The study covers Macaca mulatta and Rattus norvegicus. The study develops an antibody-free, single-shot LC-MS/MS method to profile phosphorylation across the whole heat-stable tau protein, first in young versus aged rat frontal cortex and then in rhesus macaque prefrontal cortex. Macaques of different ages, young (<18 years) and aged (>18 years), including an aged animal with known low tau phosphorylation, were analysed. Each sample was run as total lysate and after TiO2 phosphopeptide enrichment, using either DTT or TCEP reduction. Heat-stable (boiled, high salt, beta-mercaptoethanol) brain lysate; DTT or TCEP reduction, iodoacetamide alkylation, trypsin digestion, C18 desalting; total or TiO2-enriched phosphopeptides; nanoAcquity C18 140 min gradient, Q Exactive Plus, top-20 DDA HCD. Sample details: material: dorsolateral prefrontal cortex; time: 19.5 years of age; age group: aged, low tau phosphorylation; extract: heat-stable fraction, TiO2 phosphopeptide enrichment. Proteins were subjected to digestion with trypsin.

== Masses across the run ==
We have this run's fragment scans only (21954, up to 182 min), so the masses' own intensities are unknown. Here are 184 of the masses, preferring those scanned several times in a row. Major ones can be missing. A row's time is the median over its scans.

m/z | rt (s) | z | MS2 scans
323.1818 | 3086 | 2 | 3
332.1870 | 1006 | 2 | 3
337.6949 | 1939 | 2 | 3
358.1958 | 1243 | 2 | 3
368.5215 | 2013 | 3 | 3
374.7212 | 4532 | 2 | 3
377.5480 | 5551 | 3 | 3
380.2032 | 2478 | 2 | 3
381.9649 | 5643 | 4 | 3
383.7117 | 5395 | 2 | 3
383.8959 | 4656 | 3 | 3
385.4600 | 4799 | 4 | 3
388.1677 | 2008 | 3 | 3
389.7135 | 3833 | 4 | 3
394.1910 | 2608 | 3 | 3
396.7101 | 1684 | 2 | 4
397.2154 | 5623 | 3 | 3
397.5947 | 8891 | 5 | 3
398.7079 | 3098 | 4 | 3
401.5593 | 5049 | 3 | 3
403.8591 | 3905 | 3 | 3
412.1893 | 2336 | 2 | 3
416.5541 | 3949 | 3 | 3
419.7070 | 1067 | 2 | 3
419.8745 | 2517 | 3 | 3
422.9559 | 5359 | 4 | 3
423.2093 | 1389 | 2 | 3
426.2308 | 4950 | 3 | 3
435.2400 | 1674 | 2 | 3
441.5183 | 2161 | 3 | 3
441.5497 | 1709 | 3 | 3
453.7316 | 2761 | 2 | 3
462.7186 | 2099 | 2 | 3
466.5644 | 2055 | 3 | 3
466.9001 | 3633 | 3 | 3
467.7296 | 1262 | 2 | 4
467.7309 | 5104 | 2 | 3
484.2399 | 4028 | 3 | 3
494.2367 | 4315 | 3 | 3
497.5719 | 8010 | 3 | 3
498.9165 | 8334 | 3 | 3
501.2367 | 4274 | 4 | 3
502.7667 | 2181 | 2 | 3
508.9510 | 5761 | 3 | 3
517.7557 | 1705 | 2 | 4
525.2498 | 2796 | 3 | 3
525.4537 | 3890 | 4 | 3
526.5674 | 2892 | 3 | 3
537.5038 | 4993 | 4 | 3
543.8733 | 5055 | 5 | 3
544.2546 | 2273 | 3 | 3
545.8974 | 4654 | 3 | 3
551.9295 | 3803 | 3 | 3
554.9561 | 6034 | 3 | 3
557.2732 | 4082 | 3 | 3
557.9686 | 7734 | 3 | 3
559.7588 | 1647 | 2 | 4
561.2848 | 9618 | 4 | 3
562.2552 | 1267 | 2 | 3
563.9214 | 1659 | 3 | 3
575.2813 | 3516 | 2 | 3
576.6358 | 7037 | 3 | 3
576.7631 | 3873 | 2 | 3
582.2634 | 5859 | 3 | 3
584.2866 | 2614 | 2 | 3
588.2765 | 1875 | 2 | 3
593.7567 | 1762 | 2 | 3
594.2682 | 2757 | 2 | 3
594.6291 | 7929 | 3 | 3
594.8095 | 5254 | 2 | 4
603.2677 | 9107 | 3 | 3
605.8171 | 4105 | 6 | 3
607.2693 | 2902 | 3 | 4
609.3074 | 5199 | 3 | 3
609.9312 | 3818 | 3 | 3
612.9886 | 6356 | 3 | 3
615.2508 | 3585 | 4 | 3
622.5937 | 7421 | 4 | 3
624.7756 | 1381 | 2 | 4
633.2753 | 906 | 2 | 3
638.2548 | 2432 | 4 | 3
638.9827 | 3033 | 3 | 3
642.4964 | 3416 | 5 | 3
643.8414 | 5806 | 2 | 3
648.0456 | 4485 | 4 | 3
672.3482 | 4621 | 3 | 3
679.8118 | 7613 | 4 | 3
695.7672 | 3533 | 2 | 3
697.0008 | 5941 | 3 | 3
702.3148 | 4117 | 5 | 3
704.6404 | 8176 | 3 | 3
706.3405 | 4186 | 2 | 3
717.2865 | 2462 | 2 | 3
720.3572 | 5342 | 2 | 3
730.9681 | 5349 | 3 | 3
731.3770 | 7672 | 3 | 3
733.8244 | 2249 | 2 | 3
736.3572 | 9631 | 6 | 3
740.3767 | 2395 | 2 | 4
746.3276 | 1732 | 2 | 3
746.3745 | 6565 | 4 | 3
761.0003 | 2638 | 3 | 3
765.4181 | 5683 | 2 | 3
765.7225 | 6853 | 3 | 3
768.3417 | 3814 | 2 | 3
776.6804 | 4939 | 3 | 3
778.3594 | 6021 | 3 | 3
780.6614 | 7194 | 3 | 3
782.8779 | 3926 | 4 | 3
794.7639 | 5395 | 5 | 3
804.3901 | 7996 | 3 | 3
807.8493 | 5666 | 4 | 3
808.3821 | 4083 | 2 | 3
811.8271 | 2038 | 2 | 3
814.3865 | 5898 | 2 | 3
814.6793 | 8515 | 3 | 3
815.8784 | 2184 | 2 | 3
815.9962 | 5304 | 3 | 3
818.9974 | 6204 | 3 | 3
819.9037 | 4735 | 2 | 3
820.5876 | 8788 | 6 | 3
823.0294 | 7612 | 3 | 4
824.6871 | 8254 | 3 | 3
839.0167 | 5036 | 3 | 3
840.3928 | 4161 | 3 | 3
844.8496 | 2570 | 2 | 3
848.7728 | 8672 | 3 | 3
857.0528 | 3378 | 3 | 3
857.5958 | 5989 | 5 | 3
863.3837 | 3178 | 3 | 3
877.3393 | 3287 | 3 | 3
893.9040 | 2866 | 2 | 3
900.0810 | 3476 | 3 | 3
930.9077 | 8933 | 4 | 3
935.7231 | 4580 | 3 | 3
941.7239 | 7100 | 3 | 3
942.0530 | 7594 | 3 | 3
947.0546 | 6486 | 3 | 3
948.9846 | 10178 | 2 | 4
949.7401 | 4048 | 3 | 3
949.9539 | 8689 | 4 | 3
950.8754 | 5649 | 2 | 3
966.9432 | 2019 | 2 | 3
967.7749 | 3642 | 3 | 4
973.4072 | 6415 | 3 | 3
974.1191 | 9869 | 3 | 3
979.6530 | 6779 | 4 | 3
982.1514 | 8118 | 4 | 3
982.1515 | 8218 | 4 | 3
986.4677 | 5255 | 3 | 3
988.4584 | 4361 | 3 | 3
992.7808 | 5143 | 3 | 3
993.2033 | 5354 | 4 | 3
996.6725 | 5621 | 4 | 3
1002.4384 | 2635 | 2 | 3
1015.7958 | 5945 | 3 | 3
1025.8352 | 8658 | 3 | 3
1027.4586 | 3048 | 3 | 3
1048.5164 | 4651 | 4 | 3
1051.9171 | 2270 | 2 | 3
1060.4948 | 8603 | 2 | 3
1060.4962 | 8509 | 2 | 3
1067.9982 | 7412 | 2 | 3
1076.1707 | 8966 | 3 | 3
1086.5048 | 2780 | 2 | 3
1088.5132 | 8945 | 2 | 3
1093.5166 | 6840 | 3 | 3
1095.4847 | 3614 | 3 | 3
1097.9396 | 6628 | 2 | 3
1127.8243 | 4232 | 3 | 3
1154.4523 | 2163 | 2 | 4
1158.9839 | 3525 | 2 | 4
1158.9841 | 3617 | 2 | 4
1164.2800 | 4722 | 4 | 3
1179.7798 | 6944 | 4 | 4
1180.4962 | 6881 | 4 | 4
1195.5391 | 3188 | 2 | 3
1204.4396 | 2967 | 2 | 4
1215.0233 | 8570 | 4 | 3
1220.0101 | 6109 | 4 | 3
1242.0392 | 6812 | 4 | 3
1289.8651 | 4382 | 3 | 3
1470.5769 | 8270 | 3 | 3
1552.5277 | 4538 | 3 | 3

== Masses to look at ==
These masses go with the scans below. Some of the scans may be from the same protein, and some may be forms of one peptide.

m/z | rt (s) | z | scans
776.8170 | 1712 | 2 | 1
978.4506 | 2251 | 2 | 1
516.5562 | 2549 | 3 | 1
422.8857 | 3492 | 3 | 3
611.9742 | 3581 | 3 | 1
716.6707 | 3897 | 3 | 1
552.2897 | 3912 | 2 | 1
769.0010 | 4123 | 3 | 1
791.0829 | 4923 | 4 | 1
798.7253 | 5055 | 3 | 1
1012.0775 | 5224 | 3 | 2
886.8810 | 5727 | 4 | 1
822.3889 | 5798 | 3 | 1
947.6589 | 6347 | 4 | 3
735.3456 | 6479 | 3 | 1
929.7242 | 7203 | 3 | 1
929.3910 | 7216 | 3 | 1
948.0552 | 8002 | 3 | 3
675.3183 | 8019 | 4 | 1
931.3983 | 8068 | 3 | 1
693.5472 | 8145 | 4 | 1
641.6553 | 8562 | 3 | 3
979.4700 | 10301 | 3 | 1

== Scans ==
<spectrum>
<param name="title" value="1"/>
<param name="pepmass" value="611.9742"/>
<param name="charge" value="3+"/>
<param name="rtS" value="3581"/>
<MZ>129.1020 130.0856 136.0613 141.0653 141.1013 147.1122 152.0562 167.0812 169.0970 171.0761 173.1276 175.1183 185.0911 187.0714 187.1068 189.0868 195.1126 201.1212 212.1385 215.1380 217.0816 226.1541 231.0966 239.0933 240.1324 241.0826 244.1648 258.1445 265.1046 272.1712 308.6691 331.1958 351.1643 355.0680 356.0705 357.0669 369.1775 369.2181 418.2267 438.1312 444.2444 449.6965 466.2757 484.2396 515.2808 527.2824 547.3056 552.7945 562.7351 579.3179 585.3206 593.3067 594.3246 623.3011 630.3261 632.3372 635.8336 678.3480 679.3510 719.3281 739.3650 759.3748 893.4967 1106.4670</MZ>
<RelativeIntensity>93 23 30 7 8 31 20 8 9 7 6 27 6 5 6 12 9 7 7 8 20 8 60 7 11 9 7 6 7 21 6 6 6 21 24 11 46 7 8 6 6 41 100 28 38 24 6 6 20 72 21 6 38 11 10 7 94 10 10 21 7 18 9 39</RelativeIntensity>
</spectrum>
What each peak is: none made
Proposed peptide: unknown

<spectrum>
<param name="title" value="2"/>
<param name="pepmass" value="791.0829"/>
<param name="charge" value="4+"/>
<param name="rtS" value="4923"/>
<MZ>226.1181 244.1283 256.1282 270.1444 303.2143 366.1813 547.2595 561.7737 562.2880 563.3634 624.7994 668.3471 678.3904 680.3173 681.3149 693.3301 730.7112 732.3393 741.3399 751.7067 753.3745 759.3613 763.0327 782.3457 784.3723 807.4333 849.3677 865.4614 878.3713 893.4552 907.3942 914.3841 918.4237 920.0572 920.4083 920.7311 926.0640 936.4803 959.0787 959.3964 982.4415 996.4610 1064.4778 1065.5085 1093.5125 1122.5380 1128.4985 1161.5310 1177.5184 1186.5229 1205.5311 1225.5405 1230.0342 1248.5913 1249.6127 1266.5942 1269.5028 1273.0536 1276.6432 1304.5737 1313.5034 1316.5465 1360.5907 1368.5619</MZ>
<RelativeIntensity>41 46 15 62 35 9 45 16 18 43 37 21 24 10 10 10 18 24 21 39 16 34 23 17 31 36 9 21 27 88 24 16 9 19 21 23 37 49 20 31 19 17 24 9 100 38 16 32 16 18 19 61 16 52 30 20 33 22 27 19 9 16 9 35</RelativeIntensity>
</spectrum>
What each peak is:
* 303.2143 = y2
* 563.3634 = y4
* 678.3904 = y5
* 807.4333 = y6
* 936.4803 = y7
* 1065.5085 = y8
* 1122.5380 = y9
* 561.7737 = y9^2
* 1248.5913 = y11-98
* 624.7994 = y11-98^2
* 732.3393 = y13-98^2
* 982.4415 = y17-98^2
* 1128.4985 = y19-98^2
* 1269.5028 = y21-18^2
* 1273.0536 = y22-98^2
* 270.1444 = b3-18
* 226.1181 = internal SVG-18
* 244.1283 = internal SVG
Proposed peptide: TSVGSSSSDEYKQEDSQGS[Phospho]GEEEDFIRK
Match confidence: 0.70
Lower-ranked matches: TSVGSSSSDEYKQEDS[Phospho]QGSGEEEDFIRK (prob. 0.25)

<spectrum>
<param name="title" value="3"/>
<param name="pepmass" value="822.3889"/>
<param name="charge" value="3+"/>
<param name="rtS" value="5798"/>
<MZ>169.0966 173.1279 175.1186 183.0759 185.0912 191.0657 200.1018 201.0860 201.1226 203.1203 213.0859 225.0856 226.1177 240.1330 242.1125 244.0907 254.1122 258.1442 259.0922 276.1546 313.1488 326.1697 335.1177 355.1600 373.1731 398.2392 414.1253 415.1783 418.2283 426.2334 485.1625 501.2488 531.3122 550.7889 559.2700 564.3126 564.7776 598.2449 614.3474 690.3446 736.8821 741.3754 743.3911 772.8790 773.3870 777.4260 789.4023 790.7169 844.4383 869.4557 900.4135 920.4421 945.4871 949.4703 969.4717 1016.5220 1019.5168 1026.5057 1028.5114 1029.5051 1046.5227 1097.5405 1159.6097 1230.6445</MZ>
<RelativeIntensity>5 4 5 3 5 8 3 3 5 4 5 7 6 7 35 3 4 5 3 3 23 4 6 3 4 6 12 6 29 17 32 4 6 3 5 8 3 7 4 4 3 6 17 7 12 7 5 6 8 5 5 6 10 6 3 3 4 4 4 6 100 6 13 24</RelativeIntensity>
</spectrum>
What each peak is:
* 418.2283 = y4
* 531.3122 = y5
* 743.3911 = y7
* 844.4383 = y8
* 945.4871 = y9
* 1016.5220 = y10
* 773.3870 = b7
* 1019.5168 = b9
* 203.1203 = a2
Proposed peptide: MVKPTTDFVSSS[Phospho]SATTPDIPSSK picked at isotope +2
Match confidence: 0.25
Lower-ranked matches: MVKPTTDFVSSSS[Phospho]ATTPDIPSSK picked at isotope +2 (prob. 0.20); MVKPTTDFVSS[Phospho]SSATTPDIPSSK picked at isotope +2 (prob. 0.20); MVKPTTDFVS[Phospho]SSSATTPDIPSSK picked at isotope +2 (prob. 0.20)

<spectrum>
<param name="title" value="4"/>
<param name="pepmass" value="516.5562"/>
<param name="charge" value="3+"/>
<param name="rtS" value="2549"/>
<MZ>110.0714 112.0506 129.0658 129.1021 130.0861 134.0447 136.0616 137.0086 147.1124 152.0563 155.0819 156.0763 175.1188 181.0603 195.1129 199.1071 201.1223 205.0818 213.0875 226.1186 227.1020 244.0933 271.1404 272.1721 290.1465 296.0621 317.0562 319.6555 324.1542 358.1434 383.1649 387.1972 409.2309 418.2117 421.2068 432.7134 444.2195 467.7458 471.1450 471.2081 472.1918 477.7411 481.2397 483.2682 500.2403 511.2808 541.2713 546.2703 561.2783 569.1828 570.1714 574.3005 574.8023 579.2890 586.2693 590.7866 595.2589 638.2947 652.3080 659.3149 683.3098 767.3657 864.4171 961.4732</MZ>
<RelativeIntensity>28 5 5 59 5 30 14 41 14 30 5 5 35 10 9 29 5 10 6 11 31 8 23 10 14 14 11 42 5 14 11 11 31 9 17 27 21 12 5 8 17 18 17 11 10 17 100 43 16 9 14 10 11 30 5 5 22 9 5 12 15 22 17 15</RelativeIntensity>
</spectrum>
What each peak is:
* 175.1188 = y1
* 290.1465 = y2
* 387.1972 = y3
* 444.2195 = y4
* 541.2713 = y5
* 271.1404 = y5^2
* 767.3657 = y7
* 864.4171 = y8
* 432.7134 = y8^2
* 961.4732 = y9
* 481.2397 = y9^2
* 296.0621 = b2
* 652.3080 = y6-18
* 569.1828 = b5-18
* 570.1714 = b5-17
* 586.2693 = b6-98
* 638.2947 = b13-98^2
* 324.1542 = internal PPE
* 421.2068 = internal PPPE
* 110.0714 = imm. H
Proposed peptide: QS[Phospho]PGHPPPEPGPDR
Match confidence: 0.90

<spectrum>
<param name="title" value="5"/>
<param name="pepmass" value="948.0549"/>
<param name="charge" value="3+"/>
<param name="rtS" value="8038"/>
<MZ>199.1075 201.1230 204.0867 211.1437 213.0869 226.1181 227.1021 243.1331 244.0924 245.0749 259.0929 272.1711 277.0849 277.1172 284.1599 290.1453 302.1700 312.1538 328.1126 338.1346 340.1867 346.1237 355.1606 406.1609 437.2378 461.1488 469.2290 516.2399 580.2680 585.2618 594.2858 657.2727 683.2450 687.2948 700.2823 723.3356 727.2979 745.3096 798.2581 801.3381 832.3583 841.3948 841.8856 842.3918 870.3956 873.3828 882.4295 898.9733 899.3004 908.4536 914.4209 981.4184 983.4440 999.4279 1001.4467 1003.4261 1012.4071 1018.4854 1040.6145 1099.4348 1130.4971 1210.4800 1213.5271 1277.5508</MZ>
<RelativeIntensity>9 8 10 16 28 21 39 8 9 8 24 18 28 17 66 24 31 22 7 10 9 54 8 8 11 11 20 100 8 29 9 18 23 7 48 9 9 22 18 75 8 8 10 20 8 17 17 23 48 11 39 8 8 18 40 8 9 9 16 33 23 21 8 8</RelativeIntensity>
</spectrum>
What each peak is:
* 290.1453 = y2
* 516.2399 = y4
* 683.2450 = y5
* 798.2581 = y6
* 899.3004 = y7
* 1012.4071 = y8
* 1099.4348 = y9
* 302.1700 = b3
* 870.3956 = b7
* 999.4279 = b8
* 585.2618 = y5-98
* 700.2823 = y6-98
* 801.3381 = y7-98
* 914.4209 = y8-98
* 1001.4467 = y9-98
* 1130.4971 = y10-98
* 1210.4800 = y10-18
* 1277.5508 = y11-98
* 873.3828 = y15-98^2
* 284.1599 = b3-18
* 594.2858 = b5-18
* 723.3356 = b6-18
* 981.4184 = b8-18
* 842.3918 = a7
* 199.1075 = internal EP-28
* 201.1230 = internal SL
* 227.1021 = internal EP
* 243.1331 = internal EL
* 245.0749 = internal ED
* 259.0929 = internal EE
* 277.0849 = internal EM[Oxidation]
* 277.1172 = internal FE
* 340.1867 = internal PEL
* 406.1609 = internal FEE
* 469.2290 = internal EPEL
* 745.3096 = internal PELEM[Oxidation]E
Proposed peptide: TSLYFEEEPELEM[Oxidation]ESLTDS[Phospho]PEDR
Match confidence: 0.99

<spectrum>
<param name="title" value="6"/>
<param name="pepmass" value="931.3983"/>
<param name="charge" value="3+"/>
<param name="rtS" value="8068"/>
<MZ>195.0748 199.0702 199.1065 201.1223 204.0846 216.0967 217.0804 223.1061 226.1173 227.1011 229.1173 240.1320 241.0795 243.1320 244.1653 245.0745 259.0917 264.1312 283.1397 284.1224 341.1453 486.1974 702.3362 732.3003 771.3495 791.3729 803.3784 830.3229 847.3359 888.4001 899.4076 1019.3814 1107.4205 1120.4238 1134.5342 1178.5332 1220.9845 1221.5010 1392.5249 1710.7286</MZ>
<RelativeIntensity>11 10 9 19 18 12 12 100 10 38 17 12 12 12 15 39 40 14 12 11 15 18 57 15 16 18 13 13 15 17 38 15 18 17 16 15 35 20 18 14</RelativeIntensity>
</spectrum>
What each peak is: none made
Proposed peptide: unidentified

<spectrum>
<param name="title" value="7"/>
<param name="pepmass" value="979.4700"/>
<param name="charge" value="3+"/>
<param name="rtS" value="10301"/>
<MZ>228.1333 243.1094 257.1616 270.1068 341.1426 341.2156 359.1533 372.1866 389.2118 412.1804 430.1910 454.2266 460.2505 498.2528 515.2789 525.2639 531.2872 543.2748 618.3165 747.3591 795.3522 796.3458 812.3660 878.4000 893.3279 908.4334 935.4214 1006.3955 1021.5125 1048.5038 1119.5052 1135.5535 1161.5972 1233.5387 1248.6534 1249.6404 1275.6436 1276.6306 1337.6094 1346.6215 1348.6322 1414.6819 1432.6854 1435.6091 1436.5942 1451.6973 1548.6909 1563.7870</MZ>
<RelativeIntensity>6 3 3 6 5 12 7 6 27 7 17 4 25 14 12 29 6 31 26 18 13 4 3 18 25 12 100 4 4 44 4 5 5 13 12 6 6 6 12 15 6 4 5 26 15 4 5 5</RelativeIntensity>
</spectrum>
What each peak is:
* 389.2118 = y3
* 460.2505 = y4
* 531.2872 = y5
* 618.3165 = y6
* 747.3591 = y7
* 878.4000 = y8
* 935.4214 = y9
* 1048.5038 = y10
* 1161.5972 = y11
* 1275.6436 = y12
* 359.1533 = b4
* 430.1910 = b5
* 543.2748 = b6
* 812.3660 = b9
* 1435.6091 = b14
* 1548.6909 = b15
* 257.1616 = y2-18
* 372.1866 = y3-17
* 341.1426 = b4-18
* 412.1804 = b5-18
* 525.2639 = b6-18
* 1337.6094 = b14-98
* 1563.7870 = b16-98
* 515.2789 = a6
* 228.1333 = internal LN
* 243.1094 = internal NQ
* 270.1068 = internal PDG
* 341.2156 = internal ILN
Proposed peptide: AGTEALPDGLS[Phospho]VEDILNLLGMESAANQK
Match confidence: 0.99

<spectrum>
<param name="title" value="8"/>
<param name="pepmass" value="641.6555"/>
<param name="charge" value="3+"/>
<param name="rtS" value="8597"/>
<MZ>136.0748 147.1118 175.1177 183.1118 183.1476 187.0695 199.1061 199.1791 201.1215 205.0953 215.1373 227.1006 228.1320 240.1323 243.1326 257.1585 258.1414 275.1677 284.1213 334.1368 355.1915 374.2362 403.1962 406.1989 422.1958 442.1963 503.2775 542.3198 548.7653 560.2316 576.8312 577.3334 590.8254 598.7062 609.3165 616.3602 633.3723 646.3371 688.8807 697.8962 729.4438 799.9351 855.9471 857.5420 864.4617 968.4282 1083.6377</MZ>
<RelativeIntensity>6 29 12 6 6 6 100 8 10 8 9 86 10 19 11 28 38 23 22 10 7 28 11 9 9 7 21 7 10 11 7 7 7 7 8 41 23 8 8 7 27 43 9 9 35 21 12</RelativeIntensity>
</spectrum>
What each peak is:
* 147.1118 = y1
* 275.1677 = y2
* 374.2362 = y3
* 503.2775 = y4
* 616.3602 = y5
* 729.4438 = y6
* 857.5420 = y7
* 1083.6377 = y9
* 542.3198 = y9^2
* 227.1006 = b2
* 284.1213 = b3
* 560.2316 = b5
* 257.1585 = y2-18
* 258.1414 = y2-17
* 576.8312 = y10-98^2
* 633.3723 = y11-98^2
* 697.8962 = y12-98^2
* 799.9351 = y14-98^2
* 864.4617 = y15-98^2
* 968.4282 = b9-98
* 548.7653 = b10-98^2
* 199.1061 = a2
* 187.0695 = internal EG
* 205.0953 = internal GF
* 215.1373 = internal EI-28
* 228.1320 = internal VQ
* 243.1326 = internal EI
* 334.1368 = internal EGF
* 355.1915 = internal PEK
* 577.3334 = y10-98^2 isotope
Proposed peptide: PEGFEIS[Phospho]PEKIIEVQK
Match confidence: 0.99

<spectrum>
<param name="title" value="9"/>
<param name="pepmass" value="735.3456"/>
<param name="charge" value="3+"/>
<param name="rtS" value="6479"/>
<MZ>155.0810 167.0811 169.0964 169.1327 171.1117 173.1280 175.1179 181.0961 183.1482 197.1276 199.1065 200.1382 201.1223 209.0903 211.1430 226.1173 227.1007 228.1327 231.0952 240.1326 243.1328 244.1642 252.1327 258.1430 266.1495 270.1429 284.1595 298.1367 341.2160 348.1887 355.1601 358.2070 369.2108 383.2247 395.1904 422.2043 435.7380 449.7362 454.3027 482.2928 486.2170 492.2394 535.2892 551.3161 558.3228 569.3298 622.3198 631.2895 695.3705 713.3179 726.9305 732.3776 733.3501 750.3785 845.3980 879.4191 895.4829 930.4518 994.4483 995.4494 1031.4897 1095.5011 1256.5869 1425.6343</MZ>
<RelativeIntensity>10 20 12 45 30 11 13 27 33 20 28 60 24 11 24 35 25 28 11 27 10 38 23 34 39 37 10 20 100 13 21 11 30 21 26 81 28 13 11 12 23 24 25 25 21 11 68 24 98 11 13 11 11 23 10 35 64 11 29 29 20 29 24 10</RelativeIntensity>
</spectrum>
What each peak is:
* 422.2043 = y3
* 535.2892 = y4
* 622.3198 = y5
* 750.3785 = y6
* 879.4191 = y7
* 994.4483 = y8
* 1095.5011 = y9
* 211.1430 = b2
* 383.2247 = b4
* 482.2928 = b5
* 569.3298 = b6
* 258.1430 = y2-17
* 358.2070 = y3-64
* 558.3228 = y5-64
* 733.3501 = y6-17
* 930.4518 = y8-64
* 1031.4897 = y9-64
* 631.2895 = y11-98^2
* 551.3161 = b6-18
* 183.1482 = a2
* 454.3027 = a5
* 252.1327 = internal PTA-18
* 270.1429 = internal PTA
* 369.2108 = internal PTAV
* 995.4494 = y8 isotope
Proposed peptide: LPTAVSLYS[Phospho]PTDEQSIM[Oxidation]QK
Match confidence: 0.95

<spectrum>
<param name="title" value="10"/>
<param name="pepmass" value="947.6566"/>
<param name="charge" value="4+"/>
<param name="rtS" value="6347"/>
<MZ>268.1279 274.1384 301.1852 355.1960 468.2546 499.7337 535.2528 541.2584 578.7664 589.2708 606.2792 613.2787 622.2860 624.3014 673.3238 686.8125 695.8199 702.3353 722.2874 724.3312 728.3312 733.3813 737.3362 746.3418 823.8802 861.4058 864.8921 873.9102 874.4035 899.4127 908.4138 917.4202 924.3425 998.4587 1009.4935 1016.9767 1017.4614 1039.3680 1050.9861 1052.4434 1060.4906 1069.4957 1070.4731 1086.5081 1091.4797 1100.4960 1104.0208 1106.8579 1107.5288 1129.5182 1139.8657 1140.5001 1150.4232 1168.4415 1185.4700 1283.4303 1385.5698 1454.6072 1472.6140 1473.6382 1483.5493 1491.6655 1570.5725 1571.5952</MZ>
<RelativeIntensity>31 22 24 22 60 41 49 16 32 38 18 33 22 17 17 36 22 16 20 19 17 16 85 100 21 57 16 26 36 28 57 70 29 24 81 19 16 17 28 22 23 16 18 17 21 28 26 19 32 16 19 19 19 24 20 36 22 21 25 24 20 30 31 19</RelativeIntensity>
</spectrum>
What each peak is:
* 468.2546 = y4
* 722.2874 = y6
* 924.3425 = y8
* 1039.3680 = y9
* 1283.4303 = y11
* 1483.5493 = y13
* 1570.5725 = y14
* 861.4058 = b9
* 998.4587 = b10
* 499.7337 = b10^2
* 1069.4957 = b11
* 535.2528 = b11^2
* 578.7664 = b12^2
* 622.2860 = b13^2
* 695.8199 = b14^2
* 1491.6655 = b15
* 746.3418 = b15^2
* 873.9102 = b18^2
* 917.4202 = b19^2
* 624.3014 = y6-98
* 1185.4700 = y11-98
* 1385.5698 = y13-98
* 1472.6140 = y14-98
* 613.2787 = b13-18^2
* 686.8125 = b14-18^2
* 737.3362 = b15-18^2
* 864.8921 = b18-18^2
* 908.4138 = b19-18^2
* 1050.9861 = b22-18^2
* 1100.4960 = b23-18^2
* 274.1384 = internal SVS
* 541.2584 = internal PGTSPT
Proposed peptide: SRGEGSSSLHASSFTPGTSPTSVSSLDEDSDSS[Phospho]PSHK
Match confidence: 0.70
Lower-ranked matches: SRGEGSSSLHASSFTPGTSPTSVSSLDEDSDS[Phospho]SPSHK (prob. 0.15)

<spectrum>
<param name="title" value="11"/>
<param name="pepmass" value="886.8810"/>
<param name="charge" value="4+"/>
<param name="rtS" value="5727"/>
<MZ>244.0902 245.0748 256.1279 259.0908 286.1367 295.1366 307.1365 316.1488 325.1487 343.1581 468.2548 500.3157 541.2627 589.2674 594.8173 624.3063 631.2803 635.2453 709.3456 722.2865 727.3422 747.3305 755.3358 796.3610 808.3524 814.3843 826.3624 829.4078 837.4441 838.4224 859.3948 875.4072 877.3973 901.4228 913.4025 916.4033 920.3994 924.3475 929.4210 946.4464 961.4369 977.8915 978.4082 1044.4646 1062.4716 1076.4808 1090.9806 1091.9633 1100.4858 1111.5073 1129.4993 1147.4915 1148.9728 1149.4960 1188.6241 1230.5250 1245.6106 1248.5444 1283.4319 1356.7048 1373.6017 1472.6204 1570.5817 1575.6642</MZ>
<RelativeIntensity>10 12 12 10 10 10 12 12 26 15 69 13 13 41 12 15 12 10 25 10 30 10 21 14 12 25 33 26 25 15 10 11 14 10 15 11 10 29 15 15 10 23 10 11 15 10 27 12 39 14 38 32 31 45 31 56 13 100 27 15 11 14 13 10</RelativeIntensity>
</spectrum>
What each peak is:
* 468.2548 = y4
* 635.2453 = y5
* 722.2865 = y6
* 924.3475 = y8
* 1283.4319 = y11
* 1570.5817 = y14
* 977.8915 = y18^2
* 1148.9728 = y22^2
* 244.0902 = b3
* 755.3358 = b8
* 826.3624 = b9
* 913.4025 = b10
* 1147.4915 = b12
* 1248.5444 = b13
* 624.3063 = y6-98
* 1472.6204 = y14-98
* 808.3524 = b9-18
* 1129.4993 = b12-18
* 1230.5250 = b13-18
* 929.4210 = b20-18^2
* 245.0748 = internal DE
* 256.1279 = internal TPG
* 286.1367 = internal TSP
* 316.1488 = internal SLD
* 343.1581 = internal PGTS
* 541.2627 = internal PGTSPT
Proposed peptide: GEGSSSLHASSFTPGTSPTSVSSLDEDSDSS[Phospho]PSHK
Match confidence: 0.85
Lower-ranked matches: anything else (prob. 0.15)

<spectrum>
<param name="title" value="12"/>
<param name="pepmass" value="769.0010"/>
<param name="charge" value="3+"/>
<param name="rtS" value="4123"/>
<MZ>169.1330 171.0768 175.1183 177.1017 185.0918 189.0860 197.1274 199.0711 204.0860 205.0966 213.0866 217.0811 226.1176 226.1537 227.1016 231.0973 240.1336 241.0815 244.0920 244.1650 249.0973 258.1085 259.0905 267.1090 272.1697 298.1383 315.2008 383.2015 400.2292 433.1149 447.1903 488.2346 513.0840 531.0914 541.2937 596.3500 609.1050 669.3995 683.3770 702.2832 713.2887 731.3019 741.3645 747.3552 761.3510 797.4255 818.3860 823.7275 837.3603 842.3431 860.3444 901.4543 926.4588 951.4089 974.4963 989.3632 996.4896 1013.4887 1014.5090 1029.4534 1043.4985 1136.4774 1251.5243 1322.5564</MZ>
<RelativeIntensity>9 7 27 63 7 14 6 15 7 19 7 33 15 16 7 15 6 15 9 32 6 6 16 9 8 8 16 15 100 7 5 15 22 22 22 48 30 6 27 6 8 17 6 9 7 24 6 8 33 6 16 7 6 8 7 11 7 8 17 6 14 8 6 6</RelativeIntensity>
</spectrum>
What each peak is:
* 175.1183 = y1
* 400.2292 = y3
* 596.3500 = y5
* 683.3770 = y6
* 797.4255 = y7
* 926.4588 = y8
* 1013.4887 = y9
* 267.1090 = b2
* 731.3019 = b6
* 860.3444 = b7
* 383.2015 = y3-17
* 996.4896 = y9-17
* 249.0973 = b2-18
* 713.2887 = b6-18
* 842.3431 = b7-18
Proposed peptide: EHYDSVEESSESENSPVPQR
Match confidence: 0.99

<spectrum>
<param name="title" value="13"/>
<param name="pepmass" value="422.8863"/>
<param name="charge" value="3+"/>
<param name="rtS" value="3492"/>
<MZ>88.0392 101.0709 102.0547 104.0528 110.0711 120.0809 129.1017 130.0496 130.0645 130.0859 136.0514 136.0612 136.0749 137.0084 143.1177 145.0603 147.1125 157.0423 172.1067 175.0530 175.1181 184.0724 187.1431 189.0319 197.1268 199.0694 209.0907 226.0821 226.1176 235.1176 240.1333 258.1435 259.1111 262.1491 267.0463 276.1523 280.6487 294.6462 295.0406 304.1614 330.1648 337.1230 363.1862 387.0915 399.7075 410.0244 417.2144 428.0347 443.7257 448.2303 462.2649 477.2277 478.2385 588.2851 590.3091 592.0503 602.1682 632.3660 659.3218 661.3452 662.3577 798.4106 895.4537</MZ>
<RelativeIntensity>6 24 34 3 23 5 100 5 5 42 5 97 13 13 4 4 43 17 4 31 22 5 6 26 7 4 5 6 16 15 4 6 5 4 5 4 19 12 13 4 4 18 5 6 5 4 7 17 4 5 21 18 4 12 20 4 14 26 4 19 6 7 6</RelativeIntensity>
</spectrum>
What each peak is:
* 147.1125 = y1
* 276.1523 = y2
* 363.1862 = y3
* 477.2277 = y4
* 590.3091 = y5
* 661.3452 = y6
* 798.4106 = y7
* 399.7075 = y7^2
* 895.4537 = y8
* 448.2303 = y8^2
* 235.1176 = b4^2
* 129.1017 = y1-18
* 130.0859 = y1-17
* 258.1435 = y2-18
* 130.0645 = y2-17^2
* 226.0821 = b2-18
* 226.1176 = b4-18^2
* 588.2851 = b5-18
* 294.6462 = b5-18^2
* 659.3218 = b6-18
* 330.1648 = b6-18^2
* 443.7257 = b8-18^2
* 102.0547 = a1
* 417.2144 = parent-17^3
* 110.0711 = imm. H
Proposed peptide: ENKPHALNSEK
Match confidence: 0.99

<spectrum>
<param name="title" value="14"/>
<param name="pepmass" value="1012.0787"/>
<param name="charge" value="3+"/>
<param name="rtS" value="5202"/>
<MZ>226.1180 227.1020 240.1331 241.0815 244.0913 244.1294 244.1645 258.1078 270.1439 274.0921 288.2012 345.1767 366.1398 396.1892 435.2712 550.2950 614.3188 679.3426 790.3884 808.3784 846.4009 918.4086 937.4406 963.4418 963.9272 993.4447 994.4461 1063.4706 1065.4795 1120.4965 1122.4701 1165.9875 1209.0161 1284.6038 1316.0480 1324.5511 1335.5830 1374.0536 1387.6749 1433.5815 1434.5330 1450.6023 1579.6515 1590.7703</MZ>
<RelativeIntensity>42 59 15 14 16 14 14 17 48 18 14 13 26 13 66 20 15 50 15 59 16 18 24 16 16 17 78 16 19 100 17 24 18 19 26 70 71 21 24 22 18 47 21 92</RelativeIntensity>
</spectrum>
What each peak is:
* 288.2012 = y2
* 435.2712 = y3
* 550.2950 = y4
* 679.3426 = y5
* 808.3784 = y6
* 937.4406 = y7
* 994.4461 = y8
* 1433.5815 = y12
* 345.1767 = b4
* 790.3884 = y6-18
* 396.1892 = y6-17^2
* 1063.4706 = y9-98
* 1120.4965 = y10-98
* 1335.5830 = y12-98
* 1450.6023 = y13-98
* 1579.6515 = y14-98
* 918.4086 = y16-98^2
* 1209.0161 = y21-98^2
* 1324.5511 = y24-98^2
* 270.1439 = b3-18
* 226.1180 = internal SVG-18
* 244.1294 = internal SVG
* 258.1078 = internal QE
Proposed peptide: TSVGSSSSDEYKQEDSQGS[Phospho]GEEEDFIR picked at isotope +1
Match confidence: 0.99

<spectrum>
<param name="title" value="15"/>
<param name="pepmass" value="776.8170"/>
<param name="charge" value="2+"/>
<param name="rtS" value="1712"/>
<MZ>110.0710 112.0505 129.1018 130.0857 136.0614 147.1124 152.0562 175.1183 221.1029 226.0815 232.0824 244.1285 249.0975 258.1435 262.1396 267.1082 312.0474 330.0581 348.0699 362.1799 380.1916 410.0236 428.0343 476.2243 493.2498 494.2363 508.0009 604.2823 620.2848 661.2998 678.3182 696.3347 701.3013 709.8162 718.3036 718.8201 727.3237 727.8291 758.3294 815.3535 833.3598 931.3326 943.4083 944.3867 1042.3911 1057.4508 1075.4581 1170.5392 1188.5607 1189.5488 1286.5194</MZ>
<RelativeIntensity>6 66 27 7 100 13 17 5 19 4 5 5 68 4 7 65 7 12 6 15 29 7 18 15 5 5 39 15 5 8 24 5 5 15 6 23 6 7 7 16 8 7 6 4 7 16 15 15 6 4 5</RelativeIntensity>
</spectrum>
What each peak is:
* 147.1124 = y1
* 262.1396 = y2
* 620.2848 = y5
* 931.3326 = y8
* 1286.5194 = y11
* 267.1082 = b2
* 380.1916 = b3
* 494.2363 = b4
* 129.1018 = y1-18
* 130.0857 = y1-17
* 244.1285 = y2-18
* 833.3598 = y8-98
* 1075.4581 = y10-98
* 1188.5607 = y11-98
* 249.0975 = b2-18
* 362.1799 = b3-18
* 476.2243 = b4-18
* 604.2823 = b5-18
* 661.2998 = b6-18
* 727.8291 = parent-98^2
* 493.2498 = internal HLNQ
* 110.0710 = imm. H
Proposed peptide: EHLNQGSS[Phospho]QETDK
Match confidence: 0.50
Lower-ranked matches: EHLNQGS[Phospho]SQETDK (prob. 0.45)

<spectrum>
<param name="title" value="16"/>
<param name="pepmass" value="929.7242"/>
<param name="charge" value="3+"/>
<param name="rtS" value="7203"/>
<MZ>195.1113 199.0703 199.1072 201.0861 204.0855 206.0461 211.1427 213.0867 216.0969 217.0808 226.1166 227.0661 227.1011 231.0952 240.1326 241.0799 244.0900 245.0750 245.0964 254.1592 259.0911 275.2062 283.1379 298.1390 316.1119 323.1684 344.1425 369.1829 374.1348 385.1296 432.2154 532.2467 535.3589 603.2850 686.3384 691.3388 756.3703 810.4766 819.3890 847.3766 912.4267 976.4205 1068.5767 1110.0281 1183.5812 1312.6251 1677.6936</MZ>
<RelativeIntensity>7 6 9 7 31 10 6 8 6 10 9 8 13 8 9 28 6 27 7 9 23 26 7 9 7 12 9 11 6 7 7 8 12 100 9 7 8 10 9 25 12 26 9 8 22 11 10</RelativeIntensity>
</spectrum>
What each peak is:
* 275.2062 = y2
* 535.3589 = y4
* 810.4766 = y6
* 1068.5767 = y8
* 1183.5812 = y9
* 1312.6251 = y10
* 254.1592 = b2
* 369.1829 = b3
* 532.2467 = b4
* 603.2850 = b5
* 847.3766 = b7
* 976.4205 = b8
* 199.0703 = internal ES-18
* 213.0867 = internal PD
* 217.0808 = internal ES
* 227.0661 = internal DE-18
* 231.0952 = internal EE-28
* 241.0799 = internal EE-18
* 245.0750 = internal DE
* 259.0911 = internal EE
* 374.1348 = internal PM[Oxidation]E
Proposed peptide: RPDYAPM[Oxidation]ESS[Phospho]DEEDEEFQFIKK picked at isotope +1
Match confidence: 0.40
Lower-ranked matches: RPDYAPM[Oxidation]ES[Phospho]SDEEDEEFQFIKK picked at isotope +1 (prob. 0.40); RPDYAP[Oxidation]MES[Phospho]SDEEDEEFQFIKK picked at isotope +1 (prob. 0.20)

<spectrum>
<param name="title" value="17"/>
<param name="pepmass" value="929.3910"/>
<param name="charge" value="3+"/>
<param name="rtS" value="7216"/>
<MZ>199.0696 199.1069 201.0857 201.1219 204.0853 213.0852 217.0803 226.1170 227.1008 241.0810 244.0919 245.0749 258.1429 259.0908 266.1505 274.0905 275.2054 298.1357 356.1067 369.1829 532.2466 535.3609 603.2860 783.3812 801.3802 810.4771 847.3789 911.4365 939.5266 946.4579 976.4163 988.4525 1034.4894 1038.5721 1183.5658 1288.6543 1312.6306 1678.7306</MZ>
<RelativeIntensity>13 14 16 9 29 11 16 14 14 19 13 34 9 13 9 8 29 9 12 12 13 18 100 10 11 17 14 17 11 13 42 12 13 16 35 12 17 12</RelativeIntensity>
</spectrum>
What each peak is:
* 275.2054 = y2
* 535.3609 = y4
* 810.4771 = y6
* 939.5266 = y7
* 1312.6306 = y10
* 369.1829 = b3
* 532.2466 = b4
* 603.2860 = b5
* 847.3789 = b7
* 976.4163 = b8
Proposed peptide: RPDYAPM[Oxidation]ESS[Phospho]DEEDEEFQFIKK
Match confidence: 0.55
Lower-ranked matches: RPDYAPM[Oxidation]ES[Phospho]SDEEDEEFQFIKK (prob. 0.35)

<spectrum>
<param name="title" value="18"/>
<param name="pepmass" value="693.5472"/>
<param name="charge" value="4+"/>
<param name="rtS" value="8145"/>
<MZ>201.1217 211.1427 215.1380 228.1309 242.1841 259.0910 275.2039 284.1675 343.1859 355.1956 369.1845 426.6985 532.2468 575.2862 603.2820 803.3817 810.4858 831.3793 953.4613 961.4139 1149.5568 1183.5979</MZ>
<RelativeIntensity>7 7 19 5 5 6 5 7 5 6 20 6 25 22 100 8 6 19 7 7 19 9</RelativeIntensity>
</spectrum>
What each peak is:
* 275.2039 = y2
* 810.4858 = y6
* 1183.5979 = y9
* 369.1845 = b3
* 532.2468 = b4
* 603.2820 = b5
* 831.3793 = b7
* 575.2862 = a5
* 803.3817 = a7
* 242.1841 = internal IK
* 259.0910 = internal EE
Proposed peptide: RPDYAPMES[Phospho]SDEEDEEFQFIKK picked at isotope +1
Match confidence: 0.50
Lower-ranked matches: RPDYAPMESS[Phospho]DEEDEEFQFIKK picked at isotope +1 (prob. 0.40)

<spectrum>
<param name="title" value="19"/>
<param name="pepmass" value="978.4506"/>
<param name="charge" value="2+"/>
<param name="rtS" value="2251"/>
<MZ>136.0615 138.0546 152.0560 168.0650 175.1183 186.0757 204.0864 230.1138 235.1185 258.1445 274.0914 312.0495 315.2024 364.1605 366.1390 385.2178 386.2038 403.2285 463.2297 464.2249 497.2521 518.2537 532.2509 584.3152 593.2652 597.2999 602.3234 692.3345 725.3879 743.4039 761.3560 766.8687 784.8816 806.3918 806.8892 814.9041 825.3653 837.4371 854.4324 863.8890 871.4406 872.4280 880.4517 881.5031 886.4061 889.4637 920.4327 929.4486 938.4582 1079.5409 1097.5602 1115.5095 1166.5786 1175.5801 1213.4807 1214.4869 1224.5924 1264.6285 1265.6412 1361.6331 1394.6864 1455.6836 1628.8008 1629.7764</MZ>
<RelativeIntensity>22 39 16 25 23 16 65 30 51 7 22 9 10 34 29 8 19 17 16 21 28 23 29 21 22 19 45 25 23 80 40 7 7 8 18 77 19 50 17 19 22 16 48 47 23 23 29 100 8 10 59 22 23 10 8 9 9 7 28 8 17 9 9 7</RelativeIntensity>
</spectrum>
What each peak is:
* 403.2285 = y3
* 518.2537 = y4
* 743.4039 = y6
* 1097.5602 = y9
* 863.8890 = y14^2
* 230.1138 = b2
* 464.2249 = b4
* 593.2652 = b5
* 692.3345 = b6
* 1213.4807 = b10
* 258.1445 = y2-17
* 385.2178 = y3-18
* 386.2038 = y3-17
* 725.3879 = y6-18
* 854.4324 = y7-17
* 1079.5409 = y9-18
* 1166.5786 = y10-98
* 1265.6412 = y11-98
* 1394.6864 = y12-98
* 1628.8008 = y14-98
* 814.9041 = y14-98^2
* 761.3560 = b7-98
* 1115.5095 = b10-98
* 1455.6836 = b13-98
* 929.4486 = parent-98^2
* 235.1185 = internal PH
* 364.1605 = internal PHE
* 463.2297 = internal PHEV
* 597.2999 = internal PKDQQ
* 1214.4869 = b10 isotope
Proposed peptide: TQPHEVS[Phospho]PEQPKDQQK
Match confidence: 0.99

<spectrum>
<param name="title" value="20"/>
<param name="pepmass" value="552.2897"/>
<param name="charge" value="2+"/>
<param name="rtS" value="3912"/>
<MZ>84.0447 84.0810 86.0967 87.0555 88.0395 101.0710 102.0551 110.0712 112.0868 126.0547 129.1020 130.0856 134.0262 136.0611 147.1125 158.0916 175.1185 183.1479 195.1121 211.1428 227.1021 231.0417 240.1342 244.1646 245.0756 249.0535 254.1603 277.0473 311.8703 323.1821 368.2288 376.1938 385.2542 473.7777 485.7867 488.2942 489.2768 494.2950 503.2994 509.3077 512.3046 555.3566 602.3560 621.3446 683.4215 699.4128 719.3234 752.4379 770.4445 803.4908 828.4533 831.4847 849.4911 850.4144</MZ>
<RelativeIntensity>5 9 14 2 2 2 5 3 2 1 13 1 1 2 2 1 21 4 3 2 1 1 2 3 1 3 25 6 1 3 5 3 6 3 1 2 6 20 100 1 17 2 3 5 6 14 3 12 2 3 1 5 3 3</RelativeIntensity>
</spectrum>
What each peak is:
* 175.1185 = y1
* 385.2542 = y3
* 555.3566 = y5
* 683.4215 = y6
* 850.4144 = y7
* 254.1603 = b2
* 719.3234 = b6
* 158.0916 = y1-17
* 368.2288 = y3-17
* 752.4379 = y7-98
* 849.4911 = y8-98
* 323.1821 = b3-98
* 621.3446 = b6-98
* 831.4847 = b8-98
* 503.2994 = parent-98^2
* 183.1479 = internal LP-28
* 211.1428 = internal LP
* 84.0447 = imm. Q-17
* 86.0967 = imm. L/I
* 101.0710 = imm. Q
* 112.0868 = imm. R-17
Proposed peptide: RPS[Phospho]QGLPIR
Match confidence: 0.99

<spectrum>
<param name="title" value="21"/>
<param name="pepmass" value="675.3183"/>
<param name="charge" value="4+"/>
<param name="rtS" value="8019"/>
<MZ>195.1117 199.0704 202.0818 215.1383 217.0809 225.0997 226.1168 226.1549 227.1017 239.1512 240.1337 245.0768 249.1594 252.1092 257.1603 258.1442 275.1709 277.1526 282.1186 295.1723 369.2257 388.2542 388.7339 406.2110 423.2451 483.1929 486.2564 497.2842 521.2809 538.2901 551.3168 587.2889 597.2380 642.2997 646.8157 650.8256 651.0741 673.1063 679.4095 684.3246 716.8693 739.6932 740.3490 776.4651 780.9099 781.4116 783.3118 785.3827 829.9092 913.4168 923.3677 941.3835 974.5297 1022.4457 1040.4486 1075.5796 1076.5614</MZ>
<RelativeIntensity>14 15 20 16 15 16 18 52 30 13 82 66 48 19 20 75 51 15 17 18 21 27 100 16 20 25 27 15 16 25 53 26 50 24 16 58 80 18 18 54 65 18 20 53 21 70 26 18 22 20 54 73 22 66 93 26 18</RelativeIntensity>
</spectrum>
What each peak is:
* 275.1709 = y2
* 388.2542 = y3
* 551.3168 = y4
* 679.4095 = y5
* 776.4651 = y6
* 388.7339 = y6^2
* 587.2889 = y9^2
* 829.9092 = y13^2
* 202.0818 = b3
* 483.1929 = b6
* 597.2380 = b7
* 783.3118 = b8
* 941.3835 = b10
* 1040.4486 = b11
* 642.2997 = b13^2
* 257.1603 = y2-18
* 258.1442 = y2-17
* 423.2451 = y7-98^2
* 974.5297 = y8-98
* 1075.5796 = y9-98
* 538.2901 = y9-98^2
* 716.8693 = y12-98^2
* 780.9099 = y13-98^2
* 923.3677 = b10-18
* 1022.4457 = b11-18
* 650.8256 = parent-98^4
* 215.1383 = internal LT
* 217.0809 = internal DE-28
* 225.0997 = internal SH
* 226.1549 = internal PK
* 245.0768 = internal DE
* 249.1594 = internal YI-28
* 252.1092 = internal HN
* 277.1526 = internal YI
* 282.1186 = internal GSH
* 486.2564 = internal KDEL
* 651.0741 = parent-98^4 isotope
Proposed peptide: GGSGSHNWGTVKDELTES[Phospho]PKYIQK
Match confidence: 0.95

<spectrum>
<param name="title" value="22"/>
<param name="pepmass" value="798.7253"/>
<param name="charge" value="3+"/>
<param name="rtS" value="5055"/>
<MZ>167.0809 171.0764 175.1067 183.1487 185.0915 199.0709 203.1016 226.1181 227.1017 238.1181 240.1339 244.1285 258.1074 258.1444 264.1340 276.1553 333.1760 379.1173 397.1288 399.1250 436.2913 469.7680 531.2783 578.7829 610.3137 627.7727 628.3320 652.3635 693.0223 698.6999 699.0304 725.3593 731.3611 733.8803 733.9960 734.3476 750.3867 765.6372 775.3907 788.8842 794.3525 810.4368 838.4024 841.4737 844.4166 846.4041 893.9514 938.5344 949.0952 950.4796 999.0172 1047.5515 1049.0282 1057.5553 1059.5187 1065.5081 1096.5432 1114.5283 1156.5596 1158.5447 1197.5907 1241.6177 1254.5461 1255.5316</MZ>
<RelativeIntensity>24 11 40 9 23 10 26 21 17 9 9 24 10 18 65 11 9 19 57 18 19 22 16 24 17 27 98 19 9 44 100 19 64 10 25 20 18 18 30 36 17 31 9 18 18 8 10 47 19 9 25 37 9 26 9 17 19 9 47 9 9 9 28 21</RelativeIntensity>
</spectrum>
What each peak is:
* 276.1553 = y2
* 333.1760 = y3
* 531.2783 = y5
* 628.3320 = y6
* 775.3907 = y7
* 1254.5461 = y11
* 627.7727 = y11^2
* 1096.5432 = y20^2
* 731.3611 = y20^3
* 203.1016 = b2
* 258.1444 = y2-18
* 610.3137 = y6-18
* 844.4166 = y8-98
* 1059.5187 = y10-98
* 1156.5596 = y11-98
* 578.7829 = y11-98^2
* 893.9514 = y17-98^2
* 950.4796 = y18-98^2
* 999.0172 = y19-98^2
* 1047.5515 = y20-98^2
* 185.0915 = b2-18
* 175.1067 = a2
* 1197.5907 = parent^2
* 436.2913 = internal PPLK
* 652.3635 = internal PPLKTD
Proposed peptide: TTPPLKTDSAKPSQS[Phospho]FPPTGEK
Match confidence: 0.95

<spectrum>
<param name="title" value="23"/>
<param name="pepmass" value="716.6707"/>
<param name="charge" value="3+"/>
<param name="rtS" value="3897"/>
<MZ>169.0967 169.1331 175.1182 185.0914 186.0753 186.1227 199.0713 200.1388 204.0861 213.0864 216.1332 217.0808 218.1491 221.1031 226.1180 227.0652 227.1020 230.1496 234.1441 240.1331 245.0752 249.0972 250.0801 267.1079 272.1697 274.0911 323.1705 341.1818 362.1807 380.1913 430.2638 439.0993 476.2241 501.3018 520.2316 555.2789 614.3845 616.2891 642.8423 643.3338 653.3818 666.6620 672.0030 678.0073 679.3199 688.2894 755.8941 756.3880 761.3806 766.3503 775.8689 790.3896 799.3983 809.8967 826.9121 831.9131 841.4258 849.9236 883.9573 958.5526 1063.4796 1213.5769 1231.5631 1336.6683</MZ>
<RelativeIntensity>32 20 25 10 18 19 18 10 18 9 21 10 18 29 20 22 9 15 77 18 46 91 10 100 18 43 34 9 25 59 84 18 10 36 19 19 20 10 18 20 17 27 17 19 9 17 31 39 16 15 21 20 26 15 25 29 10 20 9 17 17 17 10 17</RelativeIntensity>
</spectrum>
What each peak is:
* 234.1441 = y2
* 430.2638 = y4
* 501.3018 = y5
* 614.3845 = y6
* 958.5526 = y9
* 267.1079 = b2
* 380.1913 = b3
* 679.3199 = b6
* 766.3503 = b7
* 216.1332 = y2-18
* 642.8423 = y12-98^2
* 249.0972 = b2-18
* 362.1807 = b3-18
* 476.2241 = b4-18
Proposed peptide: EHLNQGSS[Phospho]QETDKLAPVSK
Match confidence: 0.95

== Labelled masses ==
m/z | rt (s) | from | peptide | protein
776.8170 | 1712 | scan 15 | EHLNQGSS[Phospho]QETDK (site uncertain) | SCG2
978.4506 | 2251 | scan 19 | TQPHEVS[Phospho]PEQPKDQQK | PCLO
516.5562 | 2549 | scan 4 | QS[Phospho]PGHPPPEPGPDR | PRKAR2A
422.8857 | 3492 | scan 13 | ENKPHALNSEK | SCG2
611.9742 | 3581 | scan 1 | unknown | -
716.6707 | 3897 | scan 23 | EHLNQGSS[Phospho]QETDKLAPVSK | SCG2
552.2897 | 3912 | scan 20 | RPS[Phospho]QGLPIR | 182 kDa tankyrase-1-binding protein (G7NDB3)
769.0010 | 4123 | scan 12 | EHYDSVEESSESENSPVPQR | PCLO
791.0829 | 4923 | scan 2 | TSVGSSSSDEYKQEDSQGS[Phospho]GEEEDFIRK (site uncertain) | PCLO
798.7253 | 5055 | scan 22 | TTPPLKTDSAKPSQS[Phospho]FPPTGEK | PCLO
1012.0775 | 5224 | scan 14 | TSVGSSSSDEYKQEDSQGS[Phospho]GEEEDFIR picked at isotope +1 | PCLO
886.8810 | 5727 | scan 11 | GEGSSSLHASSFTPGTSPTSVSSLDEDSDSS[Phospho]PSHK | PCLO
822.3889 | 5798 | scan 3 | MVKPTTDFVSSS[Phospho]SATTPDIPSSK picked at isotope +2 (site uncertain) | PCLO
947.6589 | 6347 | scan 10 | SRGEGSSSLHASSFTPGTSPTSVSSLDEDSDSS[Phospho]PSHK (site uncertain) | PCLO
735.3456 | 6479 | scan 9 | LPTAVSLYS[Phospho]PTDEQSIM[Oxidation]QK | PCLO
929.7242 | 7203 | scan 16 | RPDYAPM[Oxidation]ESS[Phospho]DEEDEEFQFIKK picked at isotope +1 (site uncertain) | MFAP1
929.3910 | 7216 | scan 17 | RPDYAPM[Oxidation]ESS[Phospho]DEEDEEFQFIKK (site uncertain) | MFAP1
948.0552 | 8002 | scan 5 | TSLYFEEEPELEM[Oxidation]ESLTDS[Phospho]PEDR | PCLO
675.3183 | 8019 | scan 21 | GGSGSHNWGTVKDELTES[Phospho]PKYIQK | Hyaluronan/mRNA-binding protein domain-containing protein (G7MHJ1)
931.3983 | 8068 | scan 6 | unknown | -
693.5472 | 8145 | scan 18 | RPDYAPMES[Phospho]SDEEDEEFQFIKK picked at isotope +1 (site uncertain) | MFAP1
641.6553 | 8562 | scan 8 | PEGFEIS[Phospho]PEKIIEVQK | PCLO
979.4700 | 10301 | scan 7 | AGTEALPDGLS[Phospho]VEDILNLLGMESAANQK | SCG2

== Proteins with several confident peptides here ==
- Scans 2, 3, 5, 8, 9, 10, 11, 12, 14, 19 and 22: 11 peptides of Protein piccolo (PCLO, F7HKA9). These scans cover residues 738-760, 769-790, 1414-1429, 1486-1505, 1509-1536, 1667-1726, 1845-1860 and 1864-1882 of its 5181 residues.
- Scans 7, 13, 15 and 23: 4 peptides of Secretogranin-2 (SCG2, F6ZTY9). These scans cover residues 131-141, 422-449 and 549-567 of its 617 residues.